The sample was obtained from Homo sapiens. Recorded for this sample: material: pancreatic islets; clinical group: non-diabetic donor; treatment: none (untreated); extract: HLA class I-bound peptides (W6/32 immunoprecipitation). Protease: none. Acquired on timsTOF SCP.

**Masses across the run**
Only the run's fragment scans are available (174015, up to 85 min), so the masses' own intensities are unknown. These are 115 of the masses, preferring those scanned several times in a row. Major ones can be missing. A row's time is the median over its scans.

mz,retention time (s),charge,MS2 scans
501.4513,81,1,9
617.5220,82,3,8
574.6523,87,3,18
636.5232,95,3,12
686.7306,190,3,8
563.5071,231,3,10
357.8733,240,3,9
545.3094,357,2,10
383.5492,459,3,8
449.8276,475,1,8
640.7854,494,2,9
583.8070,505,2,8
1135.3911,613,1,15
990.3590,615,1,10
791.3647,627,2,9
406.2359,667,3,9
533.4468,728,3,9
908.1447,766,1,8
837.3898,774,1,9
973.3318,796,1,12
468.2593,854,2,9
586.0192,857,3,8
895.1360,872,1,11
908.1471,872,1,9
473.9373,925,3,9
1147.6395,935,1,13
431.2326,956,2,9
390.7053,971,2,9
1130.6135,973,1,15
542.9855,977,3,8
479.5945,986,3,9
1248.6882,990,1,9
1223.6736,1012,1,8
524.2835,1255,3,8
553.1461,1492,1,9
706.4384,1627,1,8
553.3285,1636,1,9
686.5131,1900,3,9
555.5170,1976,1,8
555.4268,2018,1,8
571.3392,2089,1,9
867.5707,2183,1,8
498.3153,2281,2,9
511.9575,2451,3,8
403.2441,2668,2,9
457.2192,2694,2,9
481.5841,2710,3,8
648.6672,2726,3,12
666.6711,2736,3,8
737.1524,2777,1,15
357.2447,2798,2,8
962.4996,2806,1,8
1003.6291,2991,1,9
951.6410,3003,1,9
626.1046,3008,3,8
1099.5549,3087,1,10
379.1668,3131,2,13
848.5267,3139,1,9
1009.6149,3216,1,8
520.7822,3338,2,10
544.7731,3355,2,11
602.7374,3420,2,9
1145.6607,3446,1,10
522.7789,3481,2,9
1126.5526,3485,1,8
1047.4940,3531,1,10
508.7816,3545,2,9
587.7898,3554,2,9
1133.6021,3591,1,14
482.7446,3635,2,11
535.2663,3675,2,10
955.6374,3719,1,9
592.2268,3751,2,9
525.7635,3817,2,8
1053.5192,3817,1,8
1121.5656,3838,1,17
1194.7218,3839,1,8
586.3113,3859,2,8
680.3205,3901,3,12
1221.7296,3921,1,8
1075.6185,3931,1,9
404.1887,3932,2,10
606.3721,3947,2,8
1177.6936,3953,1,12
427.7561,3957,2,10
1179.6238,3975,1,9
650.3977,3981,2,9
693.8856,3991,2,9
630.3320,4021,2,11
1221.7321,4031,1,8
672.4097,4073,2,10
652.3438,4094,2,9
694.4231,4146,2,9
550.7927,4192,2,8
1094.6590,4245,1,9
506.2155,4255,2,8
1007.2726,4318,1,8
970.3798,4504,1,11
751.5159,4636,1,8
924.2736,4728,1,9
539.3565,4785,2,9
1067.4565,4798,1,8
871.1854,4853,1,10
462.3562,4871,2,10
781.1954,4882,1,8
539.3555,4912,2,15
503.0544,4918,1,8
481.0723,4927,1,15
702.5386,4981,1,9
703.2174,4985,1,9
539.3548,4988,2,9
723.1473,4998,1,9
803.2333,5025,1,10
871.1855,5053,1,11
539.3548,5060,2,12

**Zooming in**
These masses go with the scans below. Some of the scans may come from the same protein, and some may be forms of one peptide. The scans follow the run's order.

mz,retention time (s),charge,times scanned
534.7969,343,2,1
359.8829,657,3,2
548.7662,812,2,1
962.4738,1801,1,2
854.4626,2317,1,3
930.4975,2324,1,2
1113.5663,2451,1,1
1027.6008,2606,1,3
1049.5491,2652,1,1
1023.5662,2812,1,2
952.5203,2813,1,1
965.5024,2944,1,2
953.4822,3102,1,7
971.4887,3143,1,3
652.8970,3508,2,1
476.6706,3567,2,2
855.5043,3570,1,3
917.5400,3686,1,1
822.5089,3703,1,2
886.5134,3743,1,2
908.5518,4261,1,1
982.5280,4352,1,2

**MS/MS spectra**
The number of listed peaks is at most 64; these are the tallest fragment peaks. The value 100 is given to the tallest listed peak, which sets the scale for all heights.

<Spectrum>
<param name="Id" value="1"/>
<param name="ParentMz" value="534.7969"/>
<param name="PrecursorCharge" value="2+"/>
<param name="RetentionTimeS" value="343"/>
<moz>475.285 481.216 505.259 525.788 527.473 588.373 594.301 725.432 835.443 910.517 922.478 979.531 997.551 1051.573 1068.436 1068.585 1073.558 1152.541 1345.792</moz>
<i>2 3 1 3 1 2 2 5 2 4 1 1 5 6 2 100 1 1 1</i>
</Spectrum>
Peak identities:
y4: 475.285
y5: 588.373
y6: 725.432
y8: 910.517
y9: 997.551
b5: 481.216
b6: 594.301
b8: 835.443
b9: 922.478
y9-18: 979.531
precursor-18^2: 525.788
precursor: 1068.585
Proposed peptides:
1. ASNAHLLQSK (prob. 0.99)

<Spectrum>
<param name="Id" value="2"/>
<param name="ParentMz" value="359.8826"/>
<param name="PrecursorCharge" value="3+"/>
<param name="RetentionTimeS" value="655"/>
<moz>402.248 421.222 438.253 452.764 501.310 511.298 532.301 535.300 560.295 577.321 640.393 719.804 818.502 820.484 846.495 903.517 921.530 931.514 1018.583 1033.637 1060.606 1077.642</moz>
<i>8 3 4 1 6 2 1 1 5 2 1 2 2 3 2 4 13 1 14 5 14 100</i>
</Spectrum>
Peak identities:
y4: 402.248
y5: 501.310
y7: 820.484
y8: 921.530
b3: 421.222
b4: 577.321
b7: 846.495
b8: 903.517
y6-17: 640.393
b4-17: 560.295
a7: 818.502
precursor: 1077.642
Proposed peptides:
1. RTYRVGLGR (prob. 0.99)

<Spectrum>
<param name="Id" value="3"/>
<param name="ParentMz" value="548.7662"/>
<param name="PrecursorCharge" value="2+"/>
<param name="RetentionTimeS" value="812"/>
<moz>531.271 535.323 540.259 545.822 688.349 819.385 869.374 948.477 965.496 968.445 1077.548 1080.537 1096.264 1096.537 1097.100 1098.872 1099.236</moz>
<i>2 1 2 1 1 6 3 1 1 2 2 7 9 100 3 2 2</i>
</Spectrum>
Peak identities:
y7: 869.374
y8: 968.445
b6: 688.349
b7: 819.385
precursor-17^2: 540.259
precursor: 1096.537
Proposed peptides:
1. KVMNSQMKM (prob. 0.90)

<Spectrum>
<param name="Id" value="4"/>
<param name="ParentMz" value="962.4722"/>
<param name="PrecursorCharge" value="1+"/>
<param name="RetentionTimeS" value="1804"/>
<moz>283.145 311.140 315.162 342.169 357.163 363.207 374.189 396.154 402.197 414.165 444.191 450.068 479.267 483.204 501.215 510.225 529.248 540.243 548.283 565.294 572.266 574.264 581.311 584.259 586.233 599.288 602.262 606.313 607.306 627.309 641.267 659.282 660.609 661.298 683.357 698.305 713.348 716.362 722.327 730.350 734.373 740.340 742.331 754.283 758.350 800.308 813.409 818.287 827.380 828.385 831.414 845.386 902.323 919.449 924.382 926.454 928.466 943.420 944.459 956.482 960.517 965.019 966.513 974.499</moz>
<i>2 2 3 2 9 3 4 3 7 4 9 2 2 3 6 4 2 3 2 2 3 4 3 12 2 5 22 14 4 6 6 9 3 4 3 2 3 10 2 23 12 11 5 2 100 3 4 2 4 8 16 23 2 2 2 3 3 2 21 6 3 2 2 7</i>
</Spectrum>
Peak identities:
y7: 606.313
y8: 734.373
y9: 831.414
b3: 357.163
b4: 444.191
b5: 501.215
b6: 602.262
b7: 659.282
b8: 758.350
b9: 845.386
y8-18: 716.362
y9-18: 813.409
b5-18: 483.204
b6-18: 584.259
b7-18: 641.267
b8-18: 740.340
b9-18: 827.380
a6: 574.264
a8: 730.350
precursor-18: 944.459
internal GTGV: 315.162
y7 13C: 607.306
Proposed peptides:
1. MPQSGTGVSV (prob. 0.99)

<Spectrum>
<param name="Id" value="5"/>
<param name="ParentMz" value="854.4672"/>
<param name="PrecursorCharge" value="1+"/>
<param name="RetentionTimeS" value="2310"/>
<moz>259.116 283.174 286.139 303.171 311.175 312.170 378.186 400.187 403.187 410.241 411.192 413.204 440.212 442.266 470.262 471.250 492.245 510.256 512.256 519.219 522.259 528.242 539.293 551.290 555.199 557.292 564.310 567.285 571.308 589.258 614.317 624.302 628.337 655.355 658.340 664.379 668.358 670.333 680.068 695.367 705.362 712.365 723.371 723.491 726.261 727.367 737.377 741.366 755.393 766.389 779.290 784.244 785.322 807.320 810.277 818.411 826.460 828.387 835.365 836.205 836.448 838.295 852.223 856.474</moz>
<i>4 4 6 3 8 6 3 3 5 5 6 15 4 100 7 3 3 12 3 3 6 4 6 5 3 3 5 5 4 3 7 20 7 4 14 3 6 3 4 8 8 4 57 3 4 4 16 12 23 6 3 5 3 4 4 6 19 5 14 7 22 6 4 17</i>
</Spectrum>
Peak identities:
y5: 442.266
y6: 571.308
y7: 658.340
y8: 755.393
b4: 413.204
b5: 510.256
b7: 624.302
b8: 723.371
y8-18: 737.377
b5-18: 492.245
b8-18: 705.362
a8: 695.367
precursor-18: 836.448
internal PGGV: 311.175
internal PSEP: 411.192
Proposed peptides:
1. VPSEPGGVL (prob. 0.98)

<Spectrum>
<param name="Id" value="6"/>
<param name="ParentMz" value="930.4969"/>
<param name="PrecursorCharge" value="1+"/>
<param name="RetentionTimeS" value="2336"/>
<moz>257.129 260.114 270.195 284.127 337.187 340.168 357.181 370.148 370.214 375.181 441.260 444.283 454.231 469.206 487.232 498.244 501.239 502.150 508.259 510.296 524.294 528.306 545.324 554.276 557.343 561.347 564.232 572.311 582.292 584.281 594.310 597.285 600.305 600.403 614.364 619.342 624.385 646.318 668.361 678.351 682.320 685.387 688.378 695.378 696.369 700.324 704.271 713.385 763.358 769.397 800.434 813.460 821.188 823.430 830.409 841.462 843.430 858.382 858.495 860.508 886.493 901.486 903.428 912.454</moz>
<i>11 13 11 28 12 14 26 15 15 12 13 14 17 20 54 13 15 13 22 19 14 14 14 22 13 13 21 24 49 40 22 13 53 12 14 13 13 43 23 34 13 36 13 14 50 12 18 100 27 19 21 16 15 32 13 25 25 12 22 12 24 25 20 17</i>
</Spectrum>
Peak identities:
y4: 444.283
y5: 545.324
b3: 257.129
b5: 487.232
b6: 600.305
b7: 713.385
b8: 841.462
y5-17: 528.306
b5-18: 469.206
b6-18: 582.292
b7-18: 695.378
b7-17: 696.369
b8-18: 823.430
a6: 572.311
a7: 685.387
a8: 813.460
precursor-18: 912.454
Proposed peptides:
1. GQAETLLQA (prob. 0.99)

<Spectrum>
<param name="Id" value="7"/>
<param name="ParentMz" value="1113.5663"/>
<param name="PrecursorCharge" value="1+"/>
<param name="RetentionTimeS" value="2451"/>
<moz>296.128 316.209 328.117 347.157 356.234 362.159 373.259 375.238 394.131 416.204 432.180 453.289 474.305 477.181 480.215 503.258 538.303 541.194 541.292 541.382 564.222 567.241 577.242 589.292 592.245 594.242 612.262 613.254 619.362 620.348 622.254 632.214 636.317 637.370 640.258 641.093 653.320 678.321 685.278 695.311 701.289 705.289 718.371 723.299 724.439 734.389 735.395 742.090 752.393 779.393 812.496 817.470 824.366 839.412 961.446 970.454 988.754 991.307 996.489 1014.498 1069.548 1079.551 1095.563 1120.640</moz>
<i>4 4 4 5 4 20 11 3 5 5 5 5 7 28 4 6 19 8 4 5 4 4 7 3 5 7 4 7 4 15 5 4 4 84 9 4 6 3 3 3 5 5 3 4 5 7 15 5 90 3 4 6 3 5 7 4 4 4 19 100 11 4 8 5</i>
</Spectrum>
Peak identities:
y3: 373.259
y4: 474.305
y5: 637.370
y6: 752.393
b3: 362.159
b4: 477.181
b5: 640.258
b8: 996.489
y5-18: 619.362
y5-17: 620.348
y6-18: 734.389
y6-17: 735.395
b5-18: 622.254
b6-18: 723.299
a5: 612.262
precursor-18: 1095.563
internal DDY: 394.131
Proposed peptides:
1. FVDDYTVRV (prob. 0.99)

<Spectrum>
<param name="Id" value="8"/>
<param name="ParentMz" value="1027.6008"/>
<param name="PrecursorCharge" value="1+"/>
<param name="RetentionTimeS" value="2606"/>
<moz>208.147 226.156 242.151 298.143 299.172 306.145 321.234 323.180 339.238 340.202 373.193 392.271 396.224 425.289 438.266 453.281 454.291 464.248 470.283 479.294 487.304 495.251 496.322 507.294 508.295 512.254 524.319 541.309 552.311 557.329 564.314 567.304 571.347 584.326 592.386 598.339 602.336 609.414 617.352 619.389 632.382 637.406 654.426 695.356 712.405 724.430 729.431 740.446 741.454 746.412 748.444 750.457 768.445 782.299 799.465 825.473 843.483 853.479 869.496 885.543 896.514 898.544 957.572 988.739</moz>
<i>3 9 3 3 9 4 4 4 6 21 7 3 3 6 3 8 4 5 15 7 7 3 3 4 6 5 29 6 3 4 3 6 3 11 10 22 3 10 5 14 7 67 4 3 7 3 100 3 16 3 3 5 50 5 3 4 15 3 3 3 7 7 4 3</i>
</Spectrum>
Peak identities:
y5: 632.382
y6: 729.431
y7: 843.483
b3: 299.172
b4: 396.224
b5: 524.319
b6: 637.406
b7: 768.445
b8: 896.514
y2-18: 242.151
y3-18: 373.193
y6-17: 712.405
b5-17: 507.294
b6-18: 619.389
a5: 496.322
a6: 609.414
a7: 740.446
internal PK: 226.156
internal PKL: 339.238
internal NPK: 340.202
internal INPK: 453.281
internal PKLM: 470.283
internal PKLMQ: 598.339
internal INPK 13C: 454.291
Proposed peptides:
1. AINPKLMQL (prob. 0.99)

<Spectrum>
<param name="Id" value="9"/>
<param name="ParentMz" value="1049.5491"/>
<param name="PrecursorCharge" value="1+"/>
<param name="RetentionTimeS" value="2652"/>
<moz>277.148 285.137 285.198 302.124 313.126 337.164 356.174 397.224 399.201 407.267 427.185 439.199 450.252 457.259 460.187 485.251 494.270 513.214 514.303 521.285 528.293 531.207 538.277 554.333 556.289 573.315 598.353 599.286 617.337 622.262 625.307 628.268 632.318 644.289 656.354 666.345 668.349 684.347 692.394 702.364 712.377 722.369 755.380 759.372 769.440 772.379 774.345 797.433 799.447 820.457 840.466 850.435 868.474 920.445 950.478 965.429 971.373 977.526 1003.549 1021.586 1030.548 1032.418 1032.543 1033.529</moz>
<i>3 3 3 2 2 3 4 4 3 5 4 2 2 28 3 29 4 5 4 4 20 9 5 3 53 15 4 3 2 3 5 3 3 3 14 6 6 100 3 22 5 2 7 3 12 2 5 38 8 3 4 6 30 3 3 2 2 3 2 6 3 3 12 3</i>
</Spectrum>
Peak identities:
y4: 494.270
y6: 702.364
b4: 485.251
b5: 556.289
b6: 684.347
b7: 797.433
b8: 868.474
b5-18: 538.277
b6-18: 666.345
a4: 457.259
a5: 528.293
a6: 656.354
a7: 769.440
a8: 840.466
internal FH: 285.137
internal HAQ: 337.164
internal FHA: 356.174
internal HAQL: 450.252
Proposed peptides:
1. SLFHAQLAY (prob. 0.99)

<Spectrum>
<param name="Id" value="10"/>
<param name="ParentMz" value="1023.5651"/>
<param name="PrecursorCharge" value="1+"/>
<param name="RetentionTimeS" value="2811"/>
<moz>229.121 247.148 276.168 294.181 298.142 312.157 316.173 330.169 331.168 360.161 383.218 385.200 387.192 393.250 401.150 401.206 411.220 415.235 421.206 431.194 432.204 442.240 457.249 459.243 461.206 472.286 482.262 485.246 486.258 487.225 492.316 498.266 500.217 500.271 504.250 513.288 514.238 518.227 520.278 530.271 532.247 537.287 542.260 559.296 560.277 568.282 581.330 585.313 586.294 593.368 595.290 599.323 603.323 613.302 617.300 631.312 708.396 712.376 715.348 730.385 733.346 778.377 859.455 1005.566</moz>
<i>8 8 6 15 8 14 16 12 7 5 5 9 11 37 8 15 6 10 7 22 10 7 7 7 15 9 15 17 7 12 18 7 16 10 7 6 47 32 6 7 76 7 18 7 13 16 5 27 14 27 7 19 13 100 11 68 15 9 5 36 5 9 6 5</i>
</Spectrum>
Peak identities:
y2: 294.181
y3: 393.250
y4: 492.316
y5: 593.368
y6: 708.396
b3: 316.173
b4: 431.194
b5: 532.247
b6: 631.312
b7: 730.385
y2-18: 276.168
b5-18: 514.238
b6-18: 613.302
b7-18: 712.376
b8-18: 859.455
a5: 504.250
a6: 603.323
precursor-18: 1005.566
internal LD: 229.121
internal VF: 247.148
internal LDT-18: 312.157
internal LDT: 330.169
internal MLD: 360.161
internal MLDT: 461.206
b4 13C: 432.204
Proposed peptides:
1. AMLDTVVFK (prob. 0.99)

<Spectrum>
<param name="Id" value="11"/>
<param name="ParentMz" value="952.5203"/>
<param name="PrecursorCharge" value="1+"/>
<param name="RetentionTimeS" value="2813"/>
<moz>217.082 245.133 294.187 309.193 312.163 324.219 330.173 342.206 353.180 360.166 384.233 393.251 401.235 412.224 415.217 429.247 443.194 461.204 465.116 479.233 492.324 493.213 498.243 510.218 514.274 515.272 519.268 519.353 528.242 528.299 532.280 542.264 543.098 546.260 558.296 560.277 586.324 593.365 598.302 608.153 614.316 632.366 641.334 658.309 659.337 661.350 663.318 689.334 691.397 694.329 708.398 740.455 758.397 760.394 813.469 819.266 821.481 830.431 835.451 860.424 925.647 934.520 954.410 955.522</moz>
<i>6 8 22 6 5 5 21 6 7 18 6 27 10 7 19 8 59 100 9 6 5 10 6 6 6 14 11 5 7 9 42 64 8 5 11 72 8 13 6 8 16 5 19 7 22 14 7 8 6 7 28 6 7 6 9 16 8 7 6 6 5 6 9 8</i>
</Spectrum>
Compared with scan 10, this peptide measures about 71.04 Da lighter. Shared peaks include scan 10's y2, y3, y4, y5 and y6. Shifted by that mass: scan 10's b3 to 245.133 (b2 here), b5 to 461.204 (b4 here), b6 to 560.277 (b5 here), b7 to 659.337 (b6 here).
Peak identities:
y2: 294.187
y3: 393.251
y4: 492.324
y5: 593.365
y6: 708.398
y7: 821.481
b2: 245.133
b3: 360.166
b4: 461.204
b5: 560.277
b6: 659.337
b4-18: 443.194
b5-18: 542.264
b6-18: 641.334
a5: 532.280
precursor-18: 934.520
internal DT: 217.082
internal LDT: 330.173
internal DTVV: 415.217
Proposed peptides:
1. MLDTVVFK (prob. 0.99)

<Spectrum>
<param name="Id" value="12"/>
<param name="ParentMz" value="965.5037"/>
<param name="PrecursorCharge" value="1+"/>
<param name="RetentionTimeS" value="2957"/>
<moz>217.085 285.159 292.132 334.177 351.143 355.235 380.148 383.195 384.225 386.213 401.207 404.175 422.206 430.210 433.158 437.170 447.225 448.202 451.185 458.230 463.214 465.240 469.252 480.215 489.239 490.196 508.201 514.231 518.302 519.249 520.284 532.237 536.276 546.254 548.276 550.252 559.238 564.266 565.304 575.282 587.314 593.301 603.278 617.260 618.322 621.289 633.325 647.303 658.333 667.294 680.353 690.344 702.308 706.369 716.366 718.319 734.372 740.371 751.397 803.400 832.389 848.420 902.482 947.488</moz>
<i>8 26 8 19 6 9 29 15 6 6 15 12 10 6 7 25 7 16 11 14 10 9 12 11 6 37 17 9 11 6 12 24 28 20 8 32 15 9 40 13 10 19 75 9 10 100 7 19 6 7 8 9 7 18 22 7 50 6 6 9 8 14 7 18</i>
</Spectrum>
Peak identities:
y5: 565.304
b4: 401.207
b5: 564.266
b6: 621.289
b7: 734.372
b8: 848.420
y4-18: 384.225
y5-17: 548.276
b4-18: 383.195
b5-18: 546.254
b6-18: 603.278
b7-18: 716.366
a5: 536.276
a6: 593.301
precursor-18: 947.488
internal GIN: 285.159
internal YGI: 334.177
internal SEY: 380.148
internal SEYG: 437.170
internal EYGI: 463.214
Proposed peptides:
1. ALSEYGINV (prob. 0.99)

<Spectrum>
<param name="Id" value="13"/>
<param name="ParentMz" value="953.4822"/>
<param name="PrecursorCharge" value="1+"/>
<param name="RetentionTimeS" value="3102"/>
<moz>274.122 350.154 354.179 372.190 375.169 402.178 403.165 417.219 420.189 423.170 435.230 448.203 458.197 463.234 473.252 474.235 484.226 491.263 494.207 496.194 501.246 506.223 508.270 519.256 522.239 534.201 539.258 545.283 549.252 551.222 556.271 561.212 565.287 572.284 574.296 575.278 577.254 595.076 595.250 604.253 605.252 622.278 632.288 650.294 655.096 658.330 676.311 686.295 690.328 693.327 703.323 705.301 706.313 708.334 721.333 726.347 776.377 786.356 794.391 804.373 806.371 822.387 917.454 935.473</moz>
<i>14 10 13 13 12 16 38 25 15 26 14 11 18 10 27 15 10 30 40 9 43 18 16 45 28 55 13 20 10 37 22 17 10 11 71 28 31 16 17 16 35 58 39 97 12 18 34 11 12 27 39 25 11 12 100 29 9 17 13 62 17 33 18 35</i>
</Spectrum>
Peak identities:
y4: 435.230
y7: 726.347
b4: 372.190
b5: 519.256
b6: 650.294
b7: 721.333
b8: 822.387
y4-18: 417.219
y7-18: 708.334
b4-18: 354.179
b5-18: 501.246
b6-18: 632.288
b7-18: 703.323
b8-18: 804.373
a5: 491.263
a8: 794.391
precursor-18: 935.473
internal FMA: 350.154
internal QGSF: 420.189
internal GSFM: 423.170
Proposed peptides:
1. VQGSFMATI (prob. 0.99)

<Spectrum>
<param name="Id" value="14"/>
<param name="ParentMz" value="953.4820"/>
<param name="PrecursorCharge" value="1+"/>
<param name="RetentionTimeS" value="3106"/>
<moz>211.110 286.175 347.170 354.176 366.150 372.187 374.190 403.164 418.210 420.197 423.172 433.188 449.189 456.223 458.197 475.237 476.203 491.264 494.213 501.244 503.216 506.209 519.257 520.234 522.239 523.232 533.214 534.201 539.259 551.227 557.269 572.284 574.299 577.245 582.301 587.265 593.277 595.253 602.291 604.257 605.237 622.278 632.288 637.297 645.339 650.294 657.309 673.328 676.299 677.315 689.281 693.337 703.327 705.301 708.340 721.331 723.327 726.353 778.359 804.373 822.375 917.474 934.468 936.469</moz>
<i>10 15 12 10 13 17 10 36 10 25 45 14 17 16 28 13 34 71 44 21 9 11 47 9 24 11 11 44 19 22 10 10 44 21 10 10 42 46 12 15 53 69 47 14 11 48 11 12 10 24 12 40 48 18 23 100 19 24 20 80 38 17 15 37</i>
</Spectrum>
Same precursor as scan 13 and at about the same time. Shared peaks include scan 13's b4, b5, b6, b7, b8 and y7.
Peak identities:
y5: 582.301
y7: 726.353
b4: 372.187
b5: 519.257
b6: 650.294
b7: 721.331
b8: 822.375
y3-18: 286.175
y7-18: 708.340
b4-18: 354.176
b5-18: 501.244
b6-18: 632.288
b7-18: 703.327
b8-18: 804.373
a5: 491.264
a7: 693.337
precursor-17: 936.469
internal SFM: 366.150
internal GSFM: 423.172
Proposed peptides:
1. VQGSFMATI (prob. 0.99)

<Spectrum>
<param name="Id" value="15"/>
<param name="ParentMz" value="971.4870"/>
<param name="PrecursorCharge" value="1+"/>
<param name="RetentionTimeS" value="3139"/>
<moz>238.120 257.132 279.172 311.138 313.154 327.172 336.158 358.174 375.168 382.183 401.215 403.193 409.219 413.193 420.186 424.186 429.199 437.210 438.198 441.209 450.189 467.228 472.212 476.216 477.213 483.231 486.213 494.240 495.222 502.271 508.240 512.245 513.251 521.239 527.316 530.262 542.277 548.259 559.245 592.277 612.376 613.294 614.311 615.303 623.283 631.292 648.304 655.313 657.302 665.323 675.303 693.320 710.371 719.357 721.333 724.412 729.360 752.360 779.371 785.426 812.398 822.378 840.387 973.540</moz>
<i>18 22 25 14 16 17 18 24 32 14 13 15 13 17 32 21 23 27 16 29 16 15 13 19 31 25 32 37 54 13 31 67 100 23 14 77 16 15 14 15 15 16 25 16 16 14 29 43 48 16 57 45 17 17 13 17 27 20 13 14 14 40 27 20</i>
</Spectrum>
Peak identities:
y2: 279.172
y5: 614.311
b3: 257.132
b4: 358.174
b6: 530.262
b7: 693.320
b8: 840.387
b5-18: 441.209
b6-18: 512.245
b7-18: 675.303
b8-18: 822.378
a6: 502.271
a7: 665.323
a8: 812.398
internal TAY: 336.158
internal AYF: 382.183
internal TTAY: 437.210
internal TAYF: 483.231
Proposed peptides:
1. GQATTAYFL (prob. 0.99)

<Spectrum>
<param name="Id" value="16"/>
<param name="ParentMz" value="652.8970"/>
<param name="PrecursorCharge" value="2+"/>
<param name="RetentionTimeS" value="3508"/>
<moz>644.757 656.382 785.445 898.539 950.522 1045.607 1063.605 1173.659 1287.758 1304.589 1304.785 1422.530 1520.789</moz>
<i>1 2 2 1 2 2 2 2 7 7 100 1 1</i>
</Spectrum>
Peak identities:
y8: 950.522
y9: 1063.605
b6: 656.382
b7: 785.445
b8: 898.539
b9: 1045.607
b10: 1173.659
precursor: 1304.785
Proposed peptides:
1. KIISVDEIFKI (prob. 0.90)

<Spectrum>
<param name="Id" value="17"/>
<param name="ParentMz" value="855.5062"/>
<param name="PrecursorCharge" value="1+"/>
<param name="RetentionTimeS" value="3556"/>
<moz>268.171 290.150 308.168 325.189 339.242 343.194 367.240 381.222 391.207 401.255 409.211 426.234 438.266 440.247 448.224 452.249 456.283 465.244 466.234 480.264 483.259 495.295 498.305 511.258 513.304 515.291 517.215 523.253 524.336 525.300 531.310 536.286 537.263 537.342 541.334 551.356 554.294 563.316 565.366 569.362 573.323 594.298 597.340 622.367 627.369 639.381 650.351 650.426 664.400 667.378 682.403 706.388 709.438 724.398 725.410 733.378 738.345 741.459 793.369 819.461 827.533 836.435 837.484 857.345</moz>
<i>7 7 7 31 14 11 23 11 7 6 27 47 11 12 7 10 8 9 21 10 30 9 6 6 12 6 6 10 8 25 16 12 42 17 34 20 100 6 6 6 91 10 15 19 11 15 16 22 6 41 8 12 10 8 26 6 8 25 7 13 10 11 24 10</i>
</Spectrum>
Peak identities:
y6: 531.310
y8: 741.459
b3: 325.189
b4: 426.234
b5: 483.259
b6: 554.294
b7: 667.378
b8: 724.398
y6-18: 513.304
b4-17: 409.211
b5-18: 465.244
b5-17: 466.234
b6-18: 536.286
b6-17: 537.263
b7-17: 650.351
b8-18: 706.388
a7: 639.381
precursor-18: 837.484
internal LTGA: 343.194
internal PLTGA: 440.247
Proposed peptides:
1. NPLTGALGL (prob. 0.99)

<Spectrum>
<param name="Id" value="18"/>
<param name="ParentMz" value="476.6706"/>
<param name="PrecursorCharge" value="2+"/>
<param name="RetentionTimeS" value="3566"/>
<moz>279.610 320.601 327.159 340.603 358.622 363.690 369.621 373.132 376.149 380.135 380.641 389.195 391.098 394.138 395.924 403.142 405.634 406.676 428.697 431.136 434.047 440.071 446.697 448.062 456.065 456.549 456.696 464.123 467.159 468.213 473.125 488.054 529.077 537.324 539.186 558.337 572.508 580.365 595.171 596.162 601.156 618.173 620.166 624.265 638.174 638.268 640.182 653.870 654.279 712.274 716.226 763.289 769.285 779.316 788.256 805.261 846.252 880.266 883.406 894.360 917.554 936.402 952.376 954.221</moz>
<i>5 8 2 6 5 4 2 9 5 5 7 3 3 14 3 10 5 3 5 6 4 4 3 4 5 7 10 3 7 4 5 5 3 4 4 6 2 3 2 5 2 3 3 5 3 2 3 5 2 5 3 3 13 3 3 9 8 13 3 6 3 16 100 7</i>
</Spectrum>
Peak identities: -
Proposed peptides: unassigned

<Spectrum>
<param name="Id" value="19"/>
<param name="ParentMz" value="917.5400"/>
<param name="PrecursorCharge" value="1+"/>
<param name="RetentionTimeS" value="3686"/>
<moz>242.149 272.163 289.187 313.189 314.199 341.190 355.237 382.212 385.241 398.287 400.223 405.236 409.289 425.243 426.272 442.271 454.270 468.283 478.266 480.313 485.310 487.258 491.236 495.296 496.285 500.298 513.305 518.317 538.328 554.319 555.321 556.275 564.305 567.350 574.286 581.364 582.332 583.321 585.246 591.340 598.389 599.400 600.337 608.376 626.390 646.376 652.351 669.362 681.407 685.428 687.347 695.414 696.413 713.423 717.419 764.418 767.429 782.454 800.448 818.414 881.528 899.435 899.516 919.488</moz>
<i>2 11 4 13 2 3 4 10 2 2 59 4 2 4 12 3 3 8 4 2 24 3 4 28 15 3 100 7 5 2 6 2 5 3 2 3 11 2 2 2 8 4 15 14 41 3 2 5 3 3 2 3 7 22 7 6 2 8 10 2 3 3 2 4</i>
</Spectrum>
Peak identities:
y4: 405.236
y5: 518.317
y6: 646.376
y7: 717.419
b3: 272.163
b4: 400.223
b5: 513.305
b6: 626.390
b7: 713.423
b8: 800.448
y5-18: 500.298
b4-18: 382.212
b5-18: 495.296
b5-17: 496.285
b6-18: 608.376
b7-18: 695.414
b8-18: 782.454
a5: 485.310
a6: 598.389
a7: 685.428
precursor-18: 899.516
internal QI: 242.149
internal IAQ: 313.189
internal QII: 355.237
internal IAQI: 426.272
internal QIIS: 442.271
a6 13C: 599.400
Proposed peptides:
1. SIAQIISSV (prob. 0.98)

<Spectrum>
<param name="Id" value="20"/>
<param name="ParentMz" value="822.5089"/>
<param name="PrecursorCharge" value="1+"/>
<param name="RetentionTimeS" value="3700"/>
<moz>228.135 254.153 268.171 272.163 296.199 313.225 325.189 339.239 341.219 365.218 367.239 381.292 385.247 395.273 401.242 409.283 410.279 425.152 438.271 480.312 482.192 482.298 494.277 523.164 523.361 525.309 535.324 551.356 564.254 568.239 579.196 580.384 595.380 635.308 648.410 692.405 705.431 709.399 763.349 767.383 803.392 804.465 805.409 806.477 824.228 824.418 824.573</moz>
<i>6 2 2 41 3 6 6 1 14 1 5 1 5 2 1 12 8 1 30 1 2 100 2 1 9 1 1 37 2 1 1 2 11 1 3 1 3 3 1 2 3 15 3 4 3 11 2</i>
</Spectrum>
Peak identities:
y3: 272.163
y4: 385.247
y5: 482.298
y6: 595.380
b3: 228.135
b4: 341.219
b5: 438.271
b6: 551.356
b7: 648.410
b8: 705.431
y3-18: 254.153
y4-18: 367.239
a4: 313.225
a5: 410.279
a6: 523.361
internal LPG: 268.171
internal PLPG: 365.218
Proposed peptides:
1. GVAIPLPGV (prob. 0.99)

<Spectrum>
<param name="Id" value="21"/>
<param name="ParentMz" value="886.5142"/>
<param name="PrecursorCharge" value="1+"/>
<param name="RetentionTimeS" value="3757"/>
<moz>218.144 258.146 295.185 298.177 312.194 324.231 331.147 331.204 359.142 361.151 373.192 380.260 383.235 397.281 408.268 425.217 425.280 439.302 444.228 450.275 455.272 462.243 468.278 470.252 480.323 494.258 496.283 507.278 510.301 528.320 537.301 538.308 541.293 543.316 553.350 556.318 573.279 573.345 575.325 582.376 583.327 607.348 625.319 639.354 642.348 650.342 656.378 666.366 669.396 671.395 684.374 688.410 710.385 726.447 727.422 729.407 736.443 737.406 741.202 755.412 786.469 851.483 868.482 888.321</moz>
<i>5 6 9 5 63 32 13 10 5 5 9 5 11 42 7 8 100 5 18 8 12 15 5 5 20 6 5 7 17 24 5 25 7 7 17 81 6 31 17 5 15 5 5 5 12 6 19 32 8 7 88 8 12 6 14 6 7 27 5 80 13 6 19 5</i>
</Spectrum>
Peak identities:
y3: 331.204
y4: 462.243
y5: 575.325
y6: 688.410
b3: 312.194
b4: 425.280
b5: 556.318
b6: 684.374
b7: 755.412
y4-18: 444.228
y6-17: 671.395
b5-18: 538.308
b6-18: 666.366
b7-18: 737.406
a4: 397.281
a5: 528.320
a6: 656.378
a7: 727.422
precursor-18: 868.482
internal PLL: 324.231
internal MQA: 331.147
internal LMQ: 373.192
internal PLLM: 455.272
internal PLLMQ: 583.327
Proposed peptides:
1. TPLLMQAL (prob. 0.99)

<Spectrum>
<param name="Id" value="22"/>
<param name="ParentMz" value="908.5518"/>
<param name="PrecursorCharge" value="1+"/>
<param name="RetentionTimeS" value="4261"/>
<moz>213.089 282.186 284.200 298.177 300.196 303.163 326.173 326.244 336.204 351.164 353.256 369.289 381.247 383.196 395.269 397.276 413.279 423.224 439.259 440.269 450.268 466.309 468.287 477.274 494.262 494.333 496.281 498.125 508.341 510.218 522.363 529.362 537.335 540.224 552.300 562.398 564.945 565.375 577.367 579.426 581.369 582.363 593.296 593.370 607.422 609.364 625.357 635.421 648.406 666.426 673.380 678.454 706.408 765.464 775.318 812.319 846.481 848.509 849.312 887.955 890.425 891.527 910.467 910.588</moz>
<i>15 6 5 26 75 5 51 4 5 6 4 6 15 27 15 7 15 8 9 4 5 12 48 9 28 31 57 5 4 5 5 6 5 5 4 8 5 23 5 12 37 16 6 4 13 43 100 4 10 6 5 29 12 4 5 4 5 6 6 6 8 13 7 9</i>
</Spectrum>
Peak identities:
y3: 300.196
y4: 413.279
y6: 625.357
b3: 284.200
b4: 381.247
b5: 496.281
b6: 609.364
b7: 706.408
y3-18: 282.186
y4-18: 395.269
a4: 353.256
a5: 468.287
a6: 581.369
precursor-17: 891.527
internal IPD: 326.173
internal PDIP: 423.224
internal LIPD: 439.259
internal PDIPA: 494.262
internal LIPD 13C: 440.269
a6 13C: 582.363
Proposed peptides:
1. GLIPDIPAL (prob. 0.70)
2. VLDPALPAL (prob. 0.15)
3. DIPAVLPLA (prob. 0.10)

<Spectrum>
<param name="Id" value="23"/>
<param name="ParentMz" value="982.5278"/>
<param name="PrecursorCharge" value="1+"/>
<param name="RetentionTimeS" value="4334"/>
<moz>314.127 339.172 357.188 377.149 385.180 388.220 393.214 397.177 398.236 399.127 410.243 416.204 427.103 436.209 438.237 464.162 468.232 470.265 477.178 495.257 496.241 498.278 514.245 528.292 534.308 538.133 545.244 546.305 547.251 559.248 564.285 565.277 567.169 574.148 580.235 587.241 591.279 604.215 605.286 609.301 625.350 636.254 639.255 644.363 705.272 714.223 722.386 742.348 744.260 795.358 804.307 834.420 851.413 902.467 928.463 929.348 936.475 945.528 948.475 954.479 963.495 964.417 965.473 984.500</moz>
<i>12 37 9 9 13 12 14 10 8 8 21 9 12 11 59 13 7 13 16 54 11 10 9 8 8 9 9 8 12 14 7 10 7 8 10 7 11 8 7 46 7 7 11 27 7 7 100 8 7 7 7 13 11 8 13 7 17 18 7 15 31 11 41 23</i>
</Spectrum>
Peak identities:
y6: 644.363
b4: 438.237
b5: 495.257
b6: 609.301
b7: 722.386
y4-18: 470.265
a4: 410.243
internal NVGN: 385.180
Proposed peptides:
1. [Gln->pyro-Glu]-QINVGNLEL (prob. 0.99)

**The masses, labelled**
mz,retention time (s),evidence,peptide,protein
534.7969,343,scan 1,ASNAHLLQSK,RREB1
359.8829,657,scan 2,RTYRVGLGR,CELA2A
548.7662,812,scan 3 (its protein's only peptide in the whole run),KVMNSQMKM,CHMP2B (rests on one peptide)
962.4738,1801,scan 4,MPQSGTGVSV,PSMD14
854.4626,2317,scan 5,VPSEPGGVL,PTPN6
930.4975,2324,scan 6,GQAETLLQA,PTPN6
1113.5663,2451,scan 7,FVDDYTVRV,PSMD14
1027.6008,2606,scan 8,AINPKLMQL,DDX17
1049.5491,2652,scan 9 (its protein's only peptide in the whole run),SLFHAQLAY,PPP2R5E (rests on one peptide)
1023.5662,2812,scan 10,AMLDTVVFK,PSMD14
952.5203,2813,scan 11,MLDTVVFK,PSMD14
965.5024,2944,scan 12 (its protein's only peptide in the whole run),ALSEYGINV,TAF10 (rests on one peptide)
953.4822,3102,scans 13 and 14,VQGSFMATI,GLYR1
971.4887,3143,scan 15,GQATTAYFL,CD74
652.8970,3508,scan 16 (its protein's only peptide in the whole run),KIISVDEIFKI,UHRF2 (rests on one peptide)
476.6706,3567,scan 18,no label,-
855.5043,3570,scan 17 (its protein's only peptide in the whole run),NPLTGALGL,COX10 (rests on one peptide)
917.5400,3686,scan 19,SIAQIISSV,RREB1
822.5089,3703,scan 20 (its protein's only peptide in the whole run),GVAIPLPGV,PWP2 (rests on one peptide)
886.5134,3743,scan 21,TPLLMQAL,CD74
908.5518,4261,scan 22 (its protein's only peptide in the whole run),GLIPDIPAL (uncertain),"LILRB5, if the peptide is right (rests on one peptide)"
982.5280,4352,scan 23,[Gln->pyro-Glu]-QINVGNLEL,DDX17

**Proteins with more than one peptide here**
- Scans 1 and 19: 2 peptides of Ras-responsive element-binding protein 1 (RREB1, Q92766). These scans cover residues 557-566 and 1067-1075 of its 1687 residues.
- Scans 4, 7, 10 and 11: 4 peptides of 26S proteasome non-ATPase regulatory subunit 14 (PSMD14, O00487). These scans cover residues 61-69, 75-84 and 302-310 of its 310 residues.
- Scans 5 and 6: 2 peptides of Tyrosine-protein phosphatase non-receptor type 6 (PTPN6, P29350). These scans cover residues 118-126 and 422-430 of its 595 residues.
- Scans 8 and 23: 2 peptides of Probable ATP-dependent RNA helicase DDX17 (DDX17, Q92841). These scans cover residues 376-384 and 543-551 of its 729 residues.
- Scans 15 and 21: 2 peptides of HLA class II histocompatibility antigen gamma chain (CD74, P04233). These scans cover residues 63-71 and 111-118 of its 296 residues.